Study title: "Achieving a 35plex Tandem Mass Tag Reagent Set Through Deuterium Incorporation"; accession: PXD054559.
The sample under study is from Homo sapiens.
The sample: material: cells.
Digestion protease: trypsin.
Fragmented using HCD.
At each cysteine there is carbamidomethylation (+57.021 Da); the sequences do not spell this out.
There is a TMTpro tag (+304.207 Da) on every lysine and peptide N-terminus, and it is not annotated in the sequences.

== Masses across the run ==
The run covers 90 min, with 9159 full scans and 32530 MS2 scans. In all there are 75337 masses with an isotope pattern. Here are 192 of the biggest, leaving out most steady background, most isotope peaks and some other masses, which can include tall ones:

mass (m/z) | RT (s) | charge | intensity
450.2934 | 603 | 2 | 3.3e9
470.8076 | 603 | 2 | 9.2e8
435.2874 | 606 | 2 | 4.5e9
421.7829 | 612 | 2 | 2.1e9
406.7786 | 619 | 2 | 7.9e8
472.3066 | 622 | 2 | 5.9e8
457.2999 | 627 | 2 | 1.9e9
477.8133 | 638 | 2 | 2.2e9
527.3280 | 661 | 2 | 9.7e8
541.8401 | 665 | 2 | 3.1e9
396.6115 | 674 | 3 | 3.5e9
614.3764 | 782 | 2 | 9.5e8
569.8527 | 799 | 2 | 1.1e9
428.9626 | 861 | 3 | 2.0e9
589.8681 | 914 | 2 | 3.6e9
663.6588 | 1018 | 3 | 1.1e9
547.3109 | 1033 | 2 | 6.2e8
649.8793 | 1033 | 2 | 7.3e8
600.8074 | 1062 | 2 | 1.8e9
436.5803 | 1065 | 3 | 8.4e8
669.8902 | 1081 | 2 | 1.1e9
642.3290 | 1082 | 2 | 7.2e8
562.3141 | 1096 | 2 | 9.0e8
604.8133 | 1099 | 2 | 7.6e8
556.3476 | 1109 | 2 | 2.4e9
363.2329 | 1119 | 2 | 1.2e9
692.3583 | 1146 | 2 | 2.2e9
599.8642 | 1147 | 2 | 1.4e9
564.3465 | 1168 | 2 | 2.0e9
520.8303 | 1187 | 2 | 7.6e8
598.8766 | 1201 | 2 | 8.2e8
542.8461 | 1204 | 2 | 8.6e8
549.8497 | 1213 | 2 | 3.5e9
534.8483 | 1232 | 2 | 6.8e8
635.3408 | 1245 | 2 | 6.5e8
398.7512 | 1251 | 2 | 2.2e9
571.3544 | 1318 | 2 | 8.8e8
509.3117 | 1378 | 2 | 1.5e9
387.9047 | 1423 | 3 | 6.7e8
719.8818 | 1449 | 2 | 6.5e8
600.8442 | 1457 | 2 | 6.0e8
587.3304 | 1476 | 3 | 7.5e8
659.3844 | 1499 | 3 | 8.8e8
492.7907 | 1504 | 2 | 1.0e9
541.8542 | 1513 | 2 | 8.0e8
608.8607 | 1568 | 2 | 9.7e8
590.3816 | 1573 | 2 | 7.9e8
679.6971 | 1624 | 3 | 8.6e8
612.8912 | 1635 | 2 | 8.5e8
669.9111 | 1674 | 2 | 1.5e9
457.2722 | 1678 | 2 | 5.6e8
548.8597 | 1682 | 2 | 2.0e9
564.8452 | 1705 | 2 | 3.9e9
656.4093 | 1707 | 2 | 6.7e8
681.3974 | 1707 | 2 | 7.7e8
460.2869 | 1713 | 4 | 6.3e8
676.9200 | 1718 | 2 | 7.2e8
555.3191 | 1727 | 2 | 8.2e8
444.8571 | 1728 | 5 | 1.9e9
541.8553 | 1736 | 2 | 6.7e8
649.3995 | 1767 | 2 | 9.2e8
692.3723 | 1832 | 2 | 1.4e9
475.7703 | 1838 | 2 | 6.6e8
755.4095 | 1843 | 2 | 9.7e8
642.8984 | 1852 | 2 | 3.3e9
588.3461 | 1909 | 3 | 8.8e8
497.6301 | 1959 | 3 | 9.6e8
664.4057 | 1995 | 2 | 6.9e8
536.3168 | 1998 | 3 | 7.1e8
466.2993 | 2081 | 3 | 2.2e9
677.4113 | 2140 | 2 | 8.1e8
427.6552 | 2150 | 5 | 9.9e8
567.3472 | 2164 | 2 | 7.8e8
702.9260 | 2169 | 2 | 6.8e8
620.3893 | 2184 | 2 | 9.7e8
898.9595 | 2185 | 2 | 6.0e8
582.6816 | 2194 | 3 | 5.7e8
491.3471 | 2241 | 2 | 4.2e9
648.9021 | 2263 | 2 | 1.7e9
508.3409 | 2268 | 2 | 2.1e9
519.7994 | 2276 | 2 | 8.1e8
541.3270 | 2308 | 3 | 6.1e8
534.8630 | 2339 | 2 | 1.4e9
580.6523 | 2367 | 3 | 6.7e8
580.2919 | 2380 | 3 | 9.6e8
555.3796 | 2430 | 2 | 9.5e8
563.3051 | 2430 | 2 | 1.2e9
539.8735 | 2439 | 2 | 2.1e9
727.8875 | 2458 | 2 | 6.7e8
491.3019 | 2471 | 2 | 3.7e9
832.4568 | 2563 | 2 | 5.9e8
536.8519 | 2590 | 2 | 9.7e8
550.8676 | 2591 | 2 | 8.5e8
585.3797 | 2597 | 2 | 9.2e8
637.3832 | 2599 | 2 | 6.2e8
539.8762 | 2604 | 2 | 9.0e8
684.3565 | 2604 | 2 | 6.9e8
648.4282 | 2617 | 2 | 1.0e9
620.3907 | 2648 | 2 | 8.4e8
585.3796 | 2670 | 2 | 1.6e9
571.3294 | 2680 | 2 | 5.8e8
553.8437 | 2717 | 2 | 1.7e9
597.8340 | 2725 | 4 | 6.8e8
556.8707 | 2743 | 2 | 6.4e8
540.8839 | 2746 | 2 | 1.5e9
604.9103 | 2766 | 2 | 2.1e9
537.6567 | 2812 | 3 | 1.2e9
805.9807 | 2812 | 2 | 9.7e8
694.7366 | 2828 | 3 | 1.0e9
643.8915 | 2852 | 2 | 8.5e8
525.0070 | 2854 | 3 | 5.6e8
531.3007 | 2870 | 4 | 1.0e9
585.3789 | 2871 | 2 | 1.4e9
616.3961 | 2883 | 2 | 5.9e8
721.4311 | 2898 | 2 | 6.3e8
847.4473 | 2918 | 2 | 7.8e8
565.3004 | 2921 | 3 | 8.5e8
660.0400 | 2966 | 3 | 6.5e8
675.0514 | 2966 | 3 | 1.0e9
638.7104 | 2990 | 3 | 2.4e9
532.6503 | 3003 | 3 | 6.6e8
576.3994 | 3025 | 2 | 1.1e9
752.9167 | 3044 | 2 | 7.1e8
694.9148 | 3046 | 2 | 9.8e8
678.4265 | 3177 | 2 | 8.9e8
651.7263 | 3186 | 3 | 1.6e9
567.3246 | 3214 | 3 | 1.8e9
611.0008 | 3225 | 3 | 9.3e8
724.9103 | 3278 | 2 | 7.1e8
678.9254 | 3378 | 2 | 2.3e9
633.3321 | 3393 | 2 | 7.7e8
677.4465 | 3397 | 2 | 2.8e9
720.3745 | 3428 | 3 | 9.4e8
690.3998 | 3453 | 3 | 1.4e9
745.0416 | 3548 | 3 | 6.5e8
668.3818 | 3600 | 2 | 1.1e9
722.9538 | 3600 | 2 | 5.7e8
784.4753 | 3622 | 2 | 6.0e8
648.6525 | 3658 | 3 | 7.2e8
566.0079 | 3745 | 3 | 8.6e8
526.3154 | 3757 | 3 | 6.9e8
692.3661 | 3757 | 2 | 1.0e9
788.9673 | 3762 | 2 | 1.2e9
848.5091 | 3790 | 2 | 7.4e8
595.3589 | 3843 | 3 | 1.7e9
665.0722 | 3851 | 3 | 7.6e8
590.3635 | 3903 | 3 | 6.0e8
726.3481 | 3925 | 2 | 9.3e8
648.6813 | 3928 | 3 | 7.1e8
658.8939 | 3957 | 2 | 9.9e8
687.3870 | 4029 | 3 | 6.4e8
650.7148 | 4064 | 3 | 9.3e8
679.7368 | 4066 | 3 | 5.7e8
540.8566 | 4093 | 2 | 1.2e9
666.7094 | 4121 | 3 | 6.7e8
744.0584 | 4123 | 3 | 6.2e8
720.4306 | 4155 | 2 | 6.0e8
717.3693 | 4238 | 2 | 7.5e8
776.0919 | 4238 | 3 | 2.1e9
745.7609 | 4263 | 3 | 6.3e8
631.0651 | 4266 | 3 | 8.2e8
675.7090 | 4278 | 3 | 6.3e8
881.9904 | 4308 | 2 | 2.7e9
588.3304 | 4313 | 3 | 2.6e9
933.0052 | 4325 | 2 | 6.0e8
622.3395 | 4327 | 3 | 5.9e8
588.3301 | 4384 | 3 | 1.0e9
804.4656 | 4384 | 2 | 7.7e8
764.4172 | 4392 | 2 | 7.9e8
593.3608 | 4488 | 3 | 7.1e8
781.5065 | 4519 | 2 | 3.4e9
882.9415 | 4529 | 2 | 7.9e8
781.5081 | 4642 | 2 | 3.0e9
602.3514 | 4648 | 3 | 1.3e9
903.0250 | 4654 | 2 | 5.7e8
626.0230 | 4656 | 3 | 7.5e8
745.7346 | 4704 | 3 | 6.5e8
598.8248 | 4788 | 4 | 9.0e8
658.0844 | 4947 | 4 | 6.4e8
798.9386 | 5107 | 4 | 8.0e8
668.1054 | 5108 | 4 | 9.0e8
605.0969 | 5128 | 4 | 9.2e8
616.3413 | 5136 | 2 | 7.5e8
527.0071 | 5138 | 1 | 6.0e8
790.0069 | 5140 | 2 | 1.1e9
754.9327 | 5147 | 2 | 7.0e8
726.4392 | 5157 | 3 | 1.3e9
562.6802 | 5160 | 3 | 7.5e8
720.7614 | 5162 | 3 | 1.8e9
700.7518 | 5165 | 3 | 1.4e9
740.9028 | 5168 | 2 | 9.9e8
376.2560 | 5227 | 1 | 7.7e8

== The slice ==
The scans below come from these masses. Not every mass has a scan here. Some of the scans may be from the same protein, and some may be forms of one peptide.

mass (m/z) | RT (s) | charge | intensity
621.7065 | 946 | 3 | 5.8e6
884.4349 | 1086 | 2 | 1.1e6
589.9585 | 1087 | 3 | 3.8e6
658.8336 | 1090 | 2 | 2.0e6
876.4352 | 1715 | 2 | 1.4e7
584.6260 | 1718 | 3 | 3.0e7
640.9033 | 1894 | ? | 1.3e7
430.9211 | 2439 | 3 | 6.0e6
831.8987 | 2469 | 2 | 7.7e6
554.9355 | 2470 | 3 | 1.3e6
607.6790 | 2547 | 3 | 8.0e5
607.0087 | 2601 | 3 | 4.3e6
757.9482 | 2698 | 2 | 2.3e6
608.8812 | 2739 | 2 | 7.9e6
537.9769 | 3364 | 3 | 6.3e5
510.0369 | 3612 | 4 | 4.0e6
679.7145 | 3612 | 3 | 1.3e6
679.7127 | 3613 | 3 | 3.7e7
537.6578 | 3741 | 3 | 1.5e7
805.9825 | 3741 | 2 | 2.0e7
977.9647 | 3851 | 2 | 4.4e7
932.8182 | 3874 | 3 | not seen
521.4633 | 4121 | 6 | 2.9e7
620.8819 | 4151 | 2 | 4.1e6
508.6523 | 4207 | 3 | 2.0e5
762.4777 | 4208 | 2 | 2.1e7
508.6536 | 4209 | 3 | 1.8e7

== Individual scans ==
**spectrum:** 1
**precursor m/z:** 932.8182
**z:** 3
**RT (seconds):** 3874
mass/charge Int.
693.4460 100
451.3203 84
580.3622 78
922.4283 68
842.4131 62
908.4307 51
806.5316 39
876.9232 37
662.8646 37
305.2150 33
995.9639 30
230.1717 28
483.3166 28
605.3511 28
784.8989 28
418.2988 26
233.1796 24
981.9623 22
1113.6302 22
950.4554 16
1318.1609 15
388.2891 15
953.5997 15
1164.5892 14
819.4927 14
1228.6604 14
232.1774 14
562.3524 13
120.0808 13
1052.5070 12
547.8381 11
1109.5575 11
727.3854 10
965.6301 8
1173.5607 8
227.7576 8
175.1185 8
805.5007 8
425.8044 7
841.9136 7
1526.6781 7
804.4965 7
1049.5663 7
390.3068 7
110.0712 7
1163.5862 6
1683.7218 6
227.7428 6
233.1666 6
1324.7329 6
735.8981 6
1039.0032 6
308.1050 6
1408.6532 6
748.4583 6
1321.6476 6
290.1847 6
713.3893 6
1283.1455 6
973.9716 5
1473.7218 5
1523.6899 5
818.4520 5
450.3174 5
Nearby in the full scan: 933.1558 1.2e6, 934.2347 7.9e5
Matches:
1. LKDEDDEDDCFILEK	firm
From: Structural maintenance of chromosomes flexible hinge domain-containing protein 1 (SMCHD1, A6NHR9)
Identified fragments: F immonium 120.0808, whole tag 305.2150, internal CF 308.1050, a1 390.3068, b1 418.2988, b2^2 425.8044, y1 451.3203, b3^2 483.3166, b4^2 547.8381, y2-18 562.3524, y2 580.3622, b5^2 605.3511, b6^2 662.8646, y3 693.4460, b7^2 727.3854, b8^2 784.8989, y4 806.5316, b9^2 842.4131, b10^2 922.4283, y5 953.5997, b3 965.6301, b11^2 995.9639, b12^2 1052.5070, y6 1113.6302, b14^2 1173.5607, y7 1228.6604, b6 1324.7329

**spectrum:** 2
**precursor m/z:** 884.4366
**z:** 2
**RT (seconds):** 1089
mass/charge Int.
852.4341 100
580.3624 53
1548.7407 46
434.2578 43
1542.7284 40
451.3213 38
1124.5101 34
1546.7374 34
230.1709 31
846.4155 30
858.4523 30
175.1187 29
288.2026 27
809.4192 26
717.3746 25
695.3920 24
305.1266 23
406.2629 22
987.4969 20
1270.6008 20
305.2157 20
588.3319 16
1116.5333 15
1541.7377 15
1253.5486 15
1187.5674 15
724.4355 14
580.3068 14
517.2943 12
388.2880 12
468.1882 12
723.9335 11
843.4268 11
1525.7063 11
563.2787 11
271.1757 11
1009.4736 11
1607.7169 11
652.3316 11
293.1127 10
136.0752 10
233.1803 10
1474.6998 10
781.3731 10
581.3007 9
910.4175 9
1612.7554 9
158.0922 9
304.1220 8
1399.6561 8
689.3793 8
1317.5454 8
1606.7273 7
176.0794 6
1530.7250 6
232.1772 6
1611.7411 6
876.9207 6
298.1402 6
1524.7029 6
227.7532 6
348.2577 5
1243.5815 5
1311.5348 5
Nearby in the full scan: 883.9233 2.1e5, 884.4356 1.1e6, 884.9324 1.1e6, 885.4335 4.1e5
Matches:
1. EM(ox)AEEYDEK	firm
From: Protein DPCD (DPCD, Q9BVM2)
Identified fragments: Y immonium 136.0752, whole tag 305.2157, a1 406.2629, b1 434.2578, y1 451.3213, b2-64 517.2943, b2-18 563.2787, y2 580.3624, b3-64 588.3319, b3 652.3316, y3 695.3920, b4-64 717.3746, b4 781.3731, b5-64 846.4155, precursor-64^2 852.4341, y4 858.4523, b5 910.4175, y5 987.4969, y6 1116.5333, b7-64 1124.5101, y7 1187.5674, b8-64 1253.5486, b8 1317.5454

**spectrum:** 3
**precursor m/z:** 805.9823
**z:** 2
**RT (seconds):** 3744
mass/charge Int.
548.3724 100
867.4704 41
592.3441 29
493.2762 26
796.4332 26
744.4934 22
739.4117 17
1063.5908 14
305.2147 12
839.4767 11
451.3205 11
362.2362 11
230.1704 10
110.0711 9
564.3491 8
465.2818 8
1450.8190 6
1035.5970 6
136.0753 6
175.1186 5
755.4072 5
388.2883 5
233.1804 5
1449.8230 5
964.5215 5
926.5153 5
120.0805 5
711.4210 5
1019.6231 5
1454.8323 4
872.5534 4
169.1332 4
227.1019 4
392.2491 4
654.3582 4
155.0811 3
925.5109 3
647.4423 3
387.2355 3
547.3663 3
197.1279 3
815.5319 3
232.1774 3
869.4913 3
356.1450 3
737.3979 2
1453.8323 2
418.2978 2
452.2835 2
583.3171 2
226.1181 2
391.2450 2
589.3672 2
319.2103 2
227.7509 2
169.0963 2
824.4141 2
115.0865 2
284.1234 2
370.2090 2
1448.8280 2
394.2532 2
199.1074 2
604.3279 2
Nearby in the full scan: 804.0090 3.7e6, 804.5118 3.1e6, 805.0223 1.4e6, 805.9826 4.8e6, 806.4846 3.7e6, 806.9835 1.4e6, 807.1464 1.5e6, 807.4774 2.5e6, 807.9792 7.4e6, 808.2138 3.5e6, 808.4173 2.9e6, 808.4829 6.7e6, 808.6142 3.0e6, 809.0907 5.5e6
Matches:
1. GMVFGAPVPK	firm
From: Structural maintenance of chromosomes flexible hinge domain-containing protein 1 (SMCHD1, A6NHR9)
Identified fragments: F immonium 120.0805, internal AP 169.0963, internal PV-28 169.1332, internal PV 197.1279, internal GAP 226.1181, whole tag 305.2147, b1 362.2362, y1 451.3205, a2 465.2818, b2 493.2762, y2 548.3724, a3 564.3491, b3 592.3441, y3 647.4423, a4 711.4210, b4 739.4117, y4 744.4934, b5 796.4332, y5 815.5319, a6 839.4767, b6 867.4704, y6 872.5534, b7 964.5215, y7 1019.6231, a8 1035.5970, b8 1063.5908

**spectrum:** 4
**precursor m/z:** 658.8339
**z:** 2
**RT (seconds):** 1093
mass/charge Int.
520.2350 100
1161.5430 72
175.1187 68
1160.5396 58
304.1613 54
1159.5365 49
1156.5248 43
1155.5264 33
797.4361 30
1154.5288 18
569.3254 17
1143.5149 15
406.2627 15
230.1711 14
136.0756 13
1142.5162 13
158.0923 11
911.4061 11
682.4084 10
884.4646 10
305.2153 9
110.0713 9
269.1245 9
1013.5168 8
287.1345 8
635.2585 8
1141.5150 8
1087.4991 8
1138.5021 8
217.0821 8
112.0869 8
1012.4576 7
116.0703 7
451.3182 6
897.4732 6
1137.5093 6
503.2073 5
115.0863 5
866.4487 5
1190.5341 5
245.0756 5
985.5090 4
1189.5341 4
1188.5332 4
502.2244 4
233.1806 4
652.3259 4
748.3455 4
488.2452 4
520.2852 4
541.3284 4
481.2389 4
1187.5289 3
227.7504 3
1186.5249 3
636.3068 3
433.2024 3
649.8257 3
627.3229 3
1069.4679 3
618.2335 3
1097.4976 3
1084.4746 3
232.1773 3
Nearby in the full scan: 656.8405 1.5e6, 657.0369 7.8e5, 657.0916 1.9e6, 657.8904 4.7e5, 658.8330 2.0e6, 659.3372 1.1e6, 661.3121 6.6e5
Matches:
1. TYLDSEER	firm
From: Protein TASOR (TASOR, Q9UK61)
Identified fragments: R-17 immonium 112.0869, Y immonium 136.0756, y1-17 158.0923, y1 175.1187, internal SE 217.0821, y2-17 287.1345, y2 304.1613, whole tag 305.2153, b1 406.2627, y3 433.2024, y4-18 502.2244, y4-17 503.2073, y4 520.2350, a2 541.3284, b2 569.3254, y5-17 618.2335, y5 635.2585, precursor-18^2 649.8257, b3 682.4084, y6 748.3455, b4 797.4361, b5-18 866.4487, b5 884.4646, y7 911.4061, a6 985.5090, b6 1013.5168

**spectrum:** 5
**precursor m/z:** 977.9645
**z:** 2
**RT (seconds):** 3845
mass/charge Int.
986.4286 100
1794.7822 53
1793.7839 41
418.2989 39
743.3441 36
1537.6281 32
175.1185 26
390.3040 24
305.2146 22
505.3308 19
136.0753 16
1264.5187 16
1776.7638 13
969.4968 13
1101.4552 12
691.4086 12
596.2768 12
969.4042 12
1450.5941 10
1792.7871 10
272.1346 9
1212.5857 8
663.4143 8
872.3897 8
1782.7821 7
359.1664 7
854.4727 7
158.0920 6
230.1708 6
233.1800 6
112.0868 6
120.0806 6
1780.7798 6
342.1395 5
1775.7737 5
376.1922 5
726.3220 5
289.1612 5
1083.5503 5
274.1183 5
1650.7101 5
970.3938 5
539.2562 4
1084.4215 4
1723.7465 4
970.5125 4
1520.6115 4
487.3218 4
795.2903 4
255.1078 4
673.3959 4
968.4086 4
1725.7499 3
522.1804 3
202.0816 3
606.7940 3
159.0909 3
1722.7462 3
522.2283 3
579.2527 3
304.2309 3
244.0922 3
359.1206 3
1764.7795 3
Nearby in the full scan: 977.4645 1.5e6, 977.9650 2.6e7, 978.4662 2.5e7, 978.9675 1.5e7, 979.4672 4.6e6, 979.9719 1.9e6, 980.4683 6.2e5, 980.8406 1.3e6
Matches: no confident match

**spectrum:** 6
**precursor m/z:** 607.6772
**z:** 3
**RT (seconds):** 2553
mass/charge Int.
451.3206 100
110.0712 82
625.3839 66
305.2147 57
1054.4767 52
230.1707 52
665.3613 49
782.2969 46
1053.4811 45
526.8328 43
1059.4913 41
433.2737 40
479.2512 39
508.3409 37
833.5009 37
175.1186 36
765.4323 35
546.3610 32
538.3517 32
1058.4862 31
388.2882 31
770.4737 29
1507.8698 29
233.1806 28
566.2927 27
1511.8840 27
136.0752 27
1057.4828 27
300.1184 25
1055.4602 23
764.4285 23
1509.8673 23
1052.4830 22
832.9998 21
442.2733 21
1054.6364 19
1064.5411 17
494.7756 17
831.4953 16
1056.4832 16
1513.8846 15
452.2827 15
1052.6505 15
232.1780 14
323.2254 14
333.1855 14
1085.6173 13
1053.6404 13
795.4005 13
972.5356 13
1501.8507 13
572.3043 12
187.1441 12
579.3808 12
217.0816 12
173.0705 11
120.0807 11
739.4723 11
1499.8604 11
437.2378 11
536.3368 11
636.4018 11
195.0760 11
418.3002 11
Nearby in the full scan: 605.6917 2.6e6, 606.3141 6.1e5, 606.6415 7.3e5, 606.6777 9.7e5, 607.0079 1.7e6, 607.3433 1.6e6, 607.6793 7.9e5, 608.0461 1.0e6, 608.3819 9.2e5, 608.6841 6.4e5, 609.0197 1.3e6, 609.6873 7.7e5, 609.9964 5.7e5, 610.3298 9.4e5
Matches:
1. CTVVSETISSK selected as M+2	firm
From: Protein SPT2 homolog (SPTY2D1, Q68D10)
Identified fragments: whole tag 305.2147, y1 451.3206, y2 538.3517, b2 566.2927, y3 625.3839, b3 665.3613, b4 764.4285, b4+i 765.4323

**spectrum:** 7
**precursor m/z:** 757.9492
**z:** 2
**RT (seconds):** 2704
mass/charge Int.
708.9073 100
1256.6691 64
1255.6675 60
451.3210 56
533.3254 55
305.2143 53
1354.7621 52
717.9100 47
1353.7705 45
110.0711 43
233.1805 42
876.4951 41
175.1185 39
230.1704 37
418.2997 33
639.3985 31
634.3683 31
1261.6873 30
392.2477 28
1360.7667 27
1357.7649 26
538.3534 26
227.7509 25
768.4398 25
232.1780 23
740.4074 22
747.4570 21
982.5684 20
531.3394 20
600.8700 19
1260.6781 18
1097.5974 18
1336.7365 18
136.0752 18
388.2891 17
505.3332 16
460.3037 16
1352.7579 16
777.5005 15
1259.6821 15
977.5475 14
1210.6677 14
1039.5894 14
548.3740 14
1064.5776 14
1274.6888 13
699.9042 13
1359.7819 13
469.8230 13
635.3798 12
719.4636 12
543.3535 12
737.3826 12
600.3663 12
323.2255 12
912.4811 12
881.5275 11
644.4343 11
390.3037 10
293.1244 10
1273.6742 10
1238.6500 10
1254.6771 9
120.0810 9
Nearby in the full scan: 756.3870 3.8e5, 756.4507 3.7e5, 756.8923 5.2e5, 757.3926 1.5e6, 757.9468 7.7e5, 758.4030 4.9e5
Matches:
1. LDTLETSK	firm
From: E3 ubiquitin-protein ligase TRIM13 (TRIM13, O60858)
Identified fragments: whole tag 305.2143, a1 390.3037, b1 418.2997, y1 451.3210, a2 505.3332, b2 533.3254, y2 538.3534, b3 634.3683, y3 639.3985, a4 719.4636, b4 747.4570, y4 768.4398, b5 876.4951, y5 881.5275, b6 977.5475, y6 982.5684, b7 1064.5776, y7 1097.5974

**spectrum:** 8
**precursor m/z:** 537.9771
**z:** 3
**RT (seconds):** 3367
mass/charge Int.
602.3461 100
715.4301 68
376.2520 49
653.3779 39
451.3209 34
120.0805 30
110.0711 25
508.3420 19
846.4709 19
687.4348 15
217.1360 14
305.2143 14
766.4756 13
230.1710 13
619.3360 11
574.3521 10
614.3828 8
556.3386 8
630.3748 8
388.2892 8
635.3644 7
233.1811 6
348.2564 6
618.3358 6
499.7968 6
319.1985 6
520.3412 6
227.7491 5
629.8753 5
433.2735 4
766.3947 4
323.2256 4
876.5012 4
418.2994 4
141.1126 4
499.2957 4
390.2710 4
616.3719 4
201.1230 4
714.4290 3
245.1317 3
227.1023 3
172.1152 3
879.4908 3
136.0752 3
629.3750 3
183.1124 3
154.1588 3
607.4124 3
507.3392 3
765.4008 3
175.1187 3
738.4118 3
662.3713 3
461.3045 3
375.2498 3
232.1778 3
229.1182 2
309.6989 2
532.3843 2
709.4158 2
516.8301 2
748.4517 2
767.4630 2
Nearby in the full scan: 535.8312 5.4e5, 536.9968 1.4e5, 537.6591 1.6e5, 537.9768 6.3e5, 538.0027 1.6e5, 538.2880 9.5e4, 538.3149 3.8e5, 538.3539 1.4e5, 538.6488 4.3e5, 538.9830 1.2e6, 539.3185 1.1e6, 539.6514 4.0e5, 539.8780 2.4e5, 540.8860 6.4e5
Matches: unknown

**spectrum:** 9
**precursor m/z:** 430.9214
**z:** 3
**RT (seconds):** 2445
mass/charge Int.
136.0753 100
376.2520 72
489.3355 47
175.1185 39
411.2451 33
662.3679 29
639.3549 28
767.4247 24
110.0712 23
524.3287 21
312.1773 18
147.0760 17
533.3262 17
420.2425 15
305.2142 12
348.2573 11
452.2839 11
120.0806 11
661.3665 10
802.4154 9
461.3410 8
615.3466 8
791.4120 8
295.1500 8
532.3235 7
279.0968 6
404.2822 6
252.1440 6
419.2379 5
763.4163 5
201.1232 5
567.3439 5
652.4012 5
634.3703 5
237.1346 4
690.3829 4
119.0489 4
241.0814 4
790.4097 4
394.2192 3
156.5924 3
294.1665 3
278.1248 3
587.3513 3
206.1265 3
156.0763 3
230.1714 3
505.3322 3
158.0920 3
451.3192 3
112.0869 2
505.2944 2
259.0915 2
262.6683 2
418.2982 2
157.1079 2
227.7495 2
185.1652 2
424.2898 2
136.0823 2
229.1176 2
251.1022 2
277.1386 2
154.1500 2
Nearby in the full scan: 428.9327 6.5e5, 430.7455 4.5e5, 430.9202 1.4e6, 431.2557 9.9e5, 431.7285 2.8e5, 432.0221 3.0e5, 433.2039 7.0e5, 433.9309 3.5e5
Matches:
1. AIYDIVHR	firm
From: Dermatan-sulfate epimerase (DSE, Q9UL01)
Identified fragments: H immonium 110.0712, R-17 immonium 112.0869, Y immonium 136.0753, y2^2 156.5924, y1-18 157.1079, y1-17 158.0920, y1 175.1185, internal DI-28 201.1232, y3^2 206.1265, internal DI 229.1176, internal VH 237.1346, internal YD-28 251.1022, y4^2 262.6683, internal YD 279.0968, y2-18 294.1665, y2-17 295.1500, whole tag 305.2142, y2 312.1773, a1 348.2573, b1 376.2520, y3-17 394.2192, y3 411.2451, a2 461.3410, b2 489.3355, y4 524.3287, y5 639.3549, b3 652.4012, b4 767.4247, y6 802.4154

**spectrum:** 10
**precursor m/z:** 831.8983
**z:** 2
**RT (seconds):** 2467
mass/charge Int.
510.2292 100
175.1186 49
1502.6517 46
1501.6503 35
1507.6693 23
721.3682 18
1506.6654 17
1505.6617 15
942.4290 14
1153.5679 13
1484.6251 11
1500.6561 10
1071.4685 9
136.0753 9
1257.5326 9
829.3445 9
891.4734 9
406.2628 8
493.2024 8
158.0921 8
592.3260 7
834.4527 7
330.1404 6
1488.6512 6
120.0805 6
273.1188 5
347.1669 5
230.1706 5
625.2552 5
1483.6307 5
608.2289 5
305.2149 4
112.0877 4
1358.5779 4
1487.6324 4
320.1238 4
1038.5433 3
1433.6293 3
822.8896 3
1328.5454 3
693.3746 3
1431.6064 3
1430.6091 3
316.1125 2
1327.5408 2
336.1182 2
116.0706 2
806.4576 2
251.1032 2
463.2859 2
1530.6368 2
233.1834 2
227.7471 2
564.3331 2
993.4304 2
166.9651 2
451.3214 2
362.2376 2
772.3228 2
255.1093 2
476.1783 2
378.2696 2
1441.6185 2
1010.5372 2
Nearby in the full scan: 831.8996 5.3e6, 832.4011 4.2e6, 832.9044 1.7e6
Matches:
1. TGEELGFDYGDR	firm
From: Histone-lysine N-methyltransferase EHMT2 (EHMT2, Q96KQ7)
Identified fragments: R-17 immonium 112.0877, F immonium 120.0805, Y immonium 136.0753, y1-17 158.0921, y1 175.1186, y2-17 273.1188, whole tag 305.2149, internal GEE 316.1125, internal GFD 320.1238, y3-17 330.1404, internal DYG 336.1182, y3 347.1669, a1 378.2696, b1 406.2628, b2 463.2859, y4-17 493.2024, y4 510.2292, a3 564.3331, b3 592.3260, y5-17 608.2289, y5 625.2552, a4 693.3746, b4 721.3682, y6 772.3228, a5 806.4576, precursor-18^2 822.8896, y7 829.3445, b5 834.4527, b6 891.4734, y8 942.4290, b7 1038.5433, y9 1071.4685, b8 1153.5679, y11 1257.5326

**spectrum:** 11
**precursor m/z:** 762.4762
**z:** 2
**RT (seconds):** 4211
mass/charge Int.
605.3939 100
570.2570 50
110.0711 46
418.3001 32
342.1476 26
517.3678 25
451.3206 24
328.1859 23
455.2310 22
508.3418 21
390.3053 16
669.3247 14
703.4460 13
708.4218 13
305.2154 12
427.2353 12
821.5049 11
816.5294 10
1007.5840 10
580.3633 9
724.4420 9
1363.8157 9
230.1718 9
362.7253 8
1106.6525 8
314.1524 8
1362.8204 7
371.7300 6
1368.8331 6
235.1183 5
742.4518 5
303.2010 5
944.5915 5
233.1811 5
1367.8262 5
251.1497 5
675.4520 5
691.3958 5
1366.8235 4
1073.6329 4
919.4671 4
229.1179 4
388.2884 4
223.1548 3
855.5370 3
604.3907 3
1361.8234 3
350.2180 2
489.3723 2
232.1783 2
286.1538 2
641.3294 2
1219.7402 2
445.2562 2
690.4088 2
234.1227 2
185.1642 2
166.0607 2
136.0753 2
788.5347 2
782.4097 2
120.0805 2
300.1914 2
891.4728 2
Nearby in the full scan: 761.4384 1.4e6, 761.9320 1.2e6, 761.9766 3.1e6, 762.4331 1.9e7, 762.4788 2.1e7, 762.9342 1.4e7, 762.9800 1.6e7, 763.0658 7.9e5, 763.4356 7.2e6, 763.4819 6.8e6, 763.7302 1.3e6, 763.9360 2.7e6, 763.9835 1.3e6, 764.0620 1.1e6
Matches:
1. IVWLQEK	firm
From: Thimet oligopeptidase (THOP1, P52888)
Identified fragments: whole tag 305.2154, a1 390.3053, b1 418.3001, y1 451.3206, a2 489.3723, b2 517.3678, y2 580.3633, a3 675.4520, y3-18 690.4088, y3-17 691.3958, b3 703.4460, y3 708.4218, a4 788.5347, b4 816.5294, y4 821.5049, b5 944.5915, y5 1007.5840, b6 1073.6329, y6 1106.6525

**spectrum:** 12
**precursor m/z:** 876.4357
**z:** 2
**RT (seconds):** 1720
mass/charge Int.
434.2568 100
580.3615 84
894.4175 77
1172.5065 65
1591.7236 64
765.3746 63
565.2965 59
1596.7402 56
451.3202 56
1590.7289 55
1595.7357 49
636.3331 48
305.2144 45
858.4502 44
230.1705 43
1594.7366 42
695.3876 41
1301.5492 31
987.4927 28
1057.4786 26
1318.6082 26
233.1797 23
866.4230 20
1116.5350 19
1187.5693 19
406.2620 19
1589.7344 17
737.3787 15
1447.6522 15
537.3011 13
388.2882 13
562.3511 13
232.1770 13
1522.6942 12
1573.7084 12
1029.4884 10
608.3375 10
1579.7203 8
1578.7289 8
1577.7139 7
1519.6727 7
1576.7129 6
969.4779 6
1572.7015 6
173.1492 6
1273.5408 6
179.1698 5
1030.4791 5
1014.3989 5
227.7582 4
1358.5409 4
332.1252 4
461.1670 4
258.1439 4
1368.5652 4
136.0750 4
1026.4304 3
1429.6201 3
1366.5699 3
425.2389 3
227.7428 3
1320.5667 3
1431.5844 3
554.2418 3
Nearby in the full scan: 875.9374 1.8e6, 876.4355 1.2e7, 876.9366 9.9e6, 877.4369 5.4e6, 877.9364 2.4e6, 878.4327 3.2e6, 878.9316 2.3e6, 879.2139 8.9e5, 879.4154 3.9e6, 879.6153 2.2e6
Compared with scan 2, the neutral mass is about 16.00 Da lighter. Shared peaks include that scan's b1, y1, y2, y3, y4, y5, y6 and y7. Shifted by that mass: scan 2's b3 to 636.3331, b4 to 765.3746, b5 to 894.4175, b8 to 1301.5492.
Matches:
1. EMAEEYDEK	firm
From: Protein DPCD (DPCD, Q9BVM2)
Identified fragments: Y immonium 136.0750, whole tag 305.2144, internal MAE 332.1252, a1 406.2620, b1 434.2568, y1 451.3202, internal MAEE 461.1670, a2 537.3011, y2-18 562.3511, b2 565.2965, y2 580.3615, a3 608.3375, b3 636.3331, y3 695.3876, a4 737.3787, b4 765.3746, y4 858.4502, a5 866.4230, b5 894.4175, y5-18 969.4779, y5 987.4927, a6 1029.4884, b6 1057.4786, y6 1116.5350, b7 1172.5065, y7 1187.5693, b8 1301.5492, y8 1318.6082

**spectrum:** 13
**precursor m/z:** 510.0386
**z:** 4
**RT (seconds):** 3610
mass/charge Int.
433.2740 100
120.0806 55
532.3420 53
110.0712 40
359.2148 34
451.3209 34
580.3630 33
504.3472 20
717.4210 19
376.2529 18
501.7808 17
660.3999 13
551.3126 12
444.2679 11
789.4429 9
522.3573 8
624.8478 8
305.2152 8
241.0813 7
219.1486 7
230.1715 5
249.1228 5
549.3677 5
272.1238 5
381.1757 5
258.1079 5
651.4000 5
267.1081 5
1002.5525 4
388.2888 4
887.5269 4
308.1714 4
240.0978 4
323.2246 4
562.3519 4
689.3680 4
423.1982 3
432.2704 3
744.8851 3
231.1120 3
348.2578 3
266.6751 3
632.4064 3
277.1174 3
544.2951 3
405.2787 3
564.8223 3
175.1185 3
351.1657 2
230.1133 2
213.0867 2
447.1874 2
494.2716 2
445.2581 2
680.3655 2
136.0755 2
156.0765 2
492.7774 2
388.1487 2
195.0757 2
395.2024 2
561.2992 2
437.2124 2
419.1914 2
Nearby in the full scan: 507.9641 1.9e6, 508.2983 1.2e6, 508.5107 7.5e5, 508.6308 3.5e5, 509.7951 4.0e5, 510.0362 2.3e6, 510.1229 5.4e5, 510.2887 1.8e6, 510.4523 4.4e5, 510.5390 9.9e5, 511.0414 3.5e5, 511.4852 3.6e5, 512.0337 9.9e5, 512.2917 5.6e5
Matches:
1. AGVQEFVDGLHEK	firm
From: Protein TASOR (TASOR, Q9UK61)
Identified fragments: H immonium 110.0712, F immonium 120.0806, internal QE-28 230.1133, internal QE-18 240.0978, internal EF-28 249.1228, internal QE 258.1079, internal HE 267.1081, internal VDG 272.1238, internal EF 277.1174, whole tag 305.2152, internal GLH 308.1714, a1 348.2578, y3^2 359.2148, b1 376.2529, a2 405.2787, internal FVDG 419.1914, internal DGLH 423.1982, b2 433.2740, internal GLHE 437.2124, y5^2 444.2679, y1 451.3209, y6-18^2 492.7774, y6^2 501.7808, a3 504.3472, b3 532.3420, y7^2 551.3126, y2-18 562.3519, y2 580.3630, y8^2 624.8478, a4 632.4064, b4 660.3999, y9-18^2 680.3655, y9^2 689.3680, y3 717.4210, y10-17^2 744.8851, b5 789.4429, y5 887.5269, y6 1002.5525

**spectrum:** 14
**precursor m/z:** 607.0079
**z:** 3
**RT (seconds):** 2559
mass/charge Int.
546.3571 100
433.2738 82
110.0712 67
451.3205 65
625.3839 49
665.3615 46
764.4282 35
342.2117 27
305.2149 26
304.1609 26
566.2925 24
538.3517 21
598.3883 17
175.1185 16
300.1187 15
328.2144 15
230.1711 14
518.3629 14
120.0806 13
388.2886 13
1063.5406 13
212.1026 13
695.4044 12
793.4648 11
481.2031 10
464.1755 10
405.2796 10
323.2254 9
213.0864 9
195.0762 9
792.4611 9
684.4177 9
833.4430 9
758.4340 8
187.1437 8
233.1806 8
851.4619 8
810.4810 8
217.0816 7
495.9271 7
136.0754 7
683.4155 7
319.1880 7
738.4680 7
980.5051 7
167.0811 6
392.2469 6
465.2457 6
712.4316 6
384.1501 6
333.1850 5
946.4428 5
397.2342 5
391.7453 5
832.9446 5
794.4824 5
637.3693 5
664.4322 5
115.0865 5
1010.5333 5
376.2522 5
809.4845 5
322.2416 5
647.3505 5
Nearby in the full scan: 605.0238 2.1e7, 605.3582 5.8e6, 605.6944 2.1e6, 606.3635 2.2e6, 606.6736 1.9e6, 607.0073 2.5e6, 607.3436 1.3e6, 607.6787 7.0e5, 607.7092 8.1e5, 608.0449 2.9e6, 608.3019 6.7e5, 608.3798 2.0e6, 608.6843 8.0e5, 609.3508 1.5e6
Matches:
1. CTVVSETISSK	firm
From: Protein SPT2 homolog (SPTY2D1, Q68D10)
Identified fragments: whole tag 305.2149, y1 451.3205, b1 465.2457, y2 538.3517, b2 566.2925, y3 625.3839, a3 637.3693, b3-18 647.3505, b3 665.3615, y4 738.4680, b4 764.4282, b5-18 833.4430, b5 851.4619, b6 980.5051, b7-18 1063.5406

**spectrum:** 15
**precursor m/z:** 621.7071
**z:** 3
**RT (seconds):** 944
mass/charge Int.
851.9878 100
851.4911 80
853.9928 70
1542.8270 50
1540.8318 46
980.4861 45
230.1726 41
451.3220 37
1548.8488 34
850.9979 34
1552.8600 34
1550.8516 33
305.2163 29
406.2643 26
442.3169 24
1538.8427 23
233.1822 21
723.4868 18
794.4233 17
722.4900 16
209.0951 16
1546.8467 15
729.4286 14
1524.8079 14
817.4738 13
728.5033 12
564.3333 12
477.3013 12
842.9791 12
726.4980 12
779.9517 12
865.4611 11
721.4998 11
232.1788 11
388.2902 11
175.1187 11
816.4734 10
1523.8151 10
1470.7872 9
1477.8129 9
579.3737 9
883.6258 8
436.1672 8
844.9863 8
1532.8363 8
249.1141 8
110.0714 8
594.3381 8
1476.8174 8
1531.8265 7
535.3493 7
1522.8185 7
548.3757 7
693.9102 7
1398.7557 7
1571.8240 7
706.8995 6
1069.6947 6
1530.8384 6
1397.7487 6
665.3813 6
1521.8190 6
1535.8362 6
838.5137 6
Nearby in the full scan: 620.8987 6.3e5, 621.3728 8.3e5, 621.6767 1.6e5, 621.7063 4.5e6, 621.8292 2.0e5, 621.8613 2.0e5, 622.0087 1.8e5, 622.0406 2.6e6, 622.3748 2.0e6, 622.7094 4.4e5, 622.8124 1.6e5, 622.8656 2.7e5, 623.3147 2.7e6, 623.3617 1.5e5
Matches:
1. TASTEADKK	firm
From: Thimet oligopeptidase (THOP1, P52888)
Identified fragments: whole tag 305.2163, b1 406.2643, y2^2 442.3169, y1 451.3220, b2 477.3013, y4^2 535.3493, b3 564.3333, b4 665.3813, y7^2 693.9102, b8^2 706.8995, y8^2 729.4286, b5 794.4233, b6 865.4611, y2 883.6258, b7 980.4861, y4 1069.6947

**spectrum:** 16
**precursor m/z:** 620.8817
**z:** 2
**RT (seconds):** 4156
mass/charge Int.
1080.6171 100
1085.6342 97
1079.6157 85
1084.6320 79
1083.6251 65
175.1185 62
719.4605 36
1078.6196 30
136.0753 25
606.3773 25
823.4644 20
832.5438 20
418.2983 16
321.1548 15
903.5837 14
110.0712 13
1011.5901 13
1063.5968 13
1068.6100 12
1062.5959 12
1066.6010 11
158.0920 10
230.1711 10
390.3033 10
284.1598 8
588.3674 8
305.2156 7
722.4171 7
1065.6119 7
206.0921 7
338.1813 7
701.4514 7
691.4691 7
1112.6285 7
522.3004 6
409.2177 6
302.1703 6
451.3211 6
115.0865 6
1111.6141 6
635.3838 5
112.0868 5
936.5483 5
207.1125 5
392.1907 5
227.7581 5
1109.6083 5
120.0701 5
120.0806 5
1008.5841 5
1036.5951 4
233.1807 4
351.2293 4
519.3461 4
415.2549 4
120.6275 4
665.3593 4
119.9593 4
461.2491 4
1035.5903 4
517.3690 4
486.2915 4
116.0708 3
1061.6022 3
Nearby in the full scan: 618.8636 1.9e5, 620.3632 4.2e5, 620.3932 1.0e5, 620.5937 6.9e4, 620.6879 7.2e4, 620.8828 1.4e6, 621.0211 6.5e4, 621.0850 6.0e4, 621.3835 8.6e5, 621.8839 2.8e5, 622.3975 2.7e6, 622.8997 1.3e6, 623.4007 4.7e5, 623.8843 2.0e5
Matches:
1. ITSLLAYR	firm
From: Protein TASOR (TASOR, Q9UK61)
Identified fragments: R-17 immonium 112.0868, Y immonium 136.0753, y1-17 158.0920, y1 175.1185, internal TSL-18 284.1598, internal TSL 302.1703, whole tag 305.2156, y2-17 321.1548, y2 338.1813, a1 390.3033, y3-17 392.1907, y3 409.2177, internal TSLL 415.2549, b1 418.2983, b2 519.3461, y4 522.3004, b3-18 588.3674, b3 606.3773, y5 635.3838, a4 691.4691, b4-18 701.4514, b4 719.4605, y6 722.4171, y7 823.4644, b5 832.5438, b6 903.5837

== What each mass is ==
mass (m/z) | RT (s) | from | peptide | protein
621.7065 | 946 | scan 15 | TASTEADKK | THOP1
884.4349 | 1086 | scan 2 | EM(ox)AEEYDEK | DPCD
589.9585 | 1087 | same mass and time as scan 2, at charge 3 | EM(ox)AEEYDEK | DPCD
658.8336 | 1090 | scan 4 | TYLDSEER | TASOR
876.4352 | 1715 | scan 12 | EMAEEYDEK | DPCD
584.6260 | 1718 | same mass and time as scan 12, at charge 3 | EMAEEYDEK | DPCD
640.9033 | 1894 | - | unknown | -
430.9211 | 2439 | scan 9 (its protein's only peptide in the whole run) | AIYDIVHR | DSE (rests on one peptide)
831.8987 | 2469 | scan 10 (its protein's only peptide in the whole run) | TGEELGFDYGDR | EHMT2 (rests on one peptide)
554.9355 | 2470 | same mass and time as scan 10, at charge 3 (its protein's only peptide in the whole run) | TGEELGFDYGDR | EHMT2 (rests on one peptide)
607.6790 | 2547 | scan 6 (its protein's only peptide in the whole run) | CTVVSETISSK selected as M+2 | SPTY2D1 (rests on one peptide)
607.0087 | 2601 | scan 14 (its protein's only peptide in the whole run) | CTVVSETISSK | SPTY2D1 (rests on one peptide)
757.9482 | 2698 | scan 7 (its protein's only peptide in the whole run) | LDTLETSK | TRIM13 (rests on one peptide)
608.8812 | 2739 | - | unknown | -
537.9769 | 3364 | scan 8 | unknown | -
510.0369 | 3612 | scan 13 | AGVQEFVDGLHEK | TASOR
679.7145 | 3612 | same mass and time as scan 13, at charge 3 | AGVQEFVDGLHEK | TASOR
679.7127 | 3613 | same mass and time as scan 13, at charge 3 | AGVQEFVDGLHEK | TASOR
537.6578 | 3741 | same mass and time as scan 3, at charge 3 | GMVFGAPVPK | SMCHD1
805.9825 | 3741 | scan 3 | GMVFGAPVPK | SMCHD1
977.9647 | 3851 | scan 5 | unknown | -
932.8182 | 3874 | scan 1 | LKDEDDEDDCFILEK | SMCHD1
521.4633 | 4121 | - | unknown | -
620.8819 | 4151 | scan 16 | ITSLLAYR | TASOR
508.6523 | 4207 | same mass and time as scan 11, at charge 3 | IVWLQEK | THOP1
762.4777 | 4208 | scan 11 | IVWLQEK | THOP1
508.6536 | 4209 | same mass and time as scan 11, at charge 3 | IVWLQEK | THOP1

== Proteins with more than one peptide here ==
- Scans 1 and 3: 2 peptides of Structural maintenance of chromosomes flexible hinge domain-containing protein 1 (SMCHD1, A6NHR9). These scans cover residues 449-463 and 1888-1897 of its 2005 residues.
- Scans 4, 13 and 16: 3 peptides of Protein TASOR (TASOR, Q9UK61). These scans cover residues 286-293, 1072-1084 and 1564-1571 of its 1670 residues.
- Scans 11 and 15: 2 peptides of Thimet oligopeptidase (THOP1, P52888). These scans cover residues 96-104 and 122-128 of its 689 residues.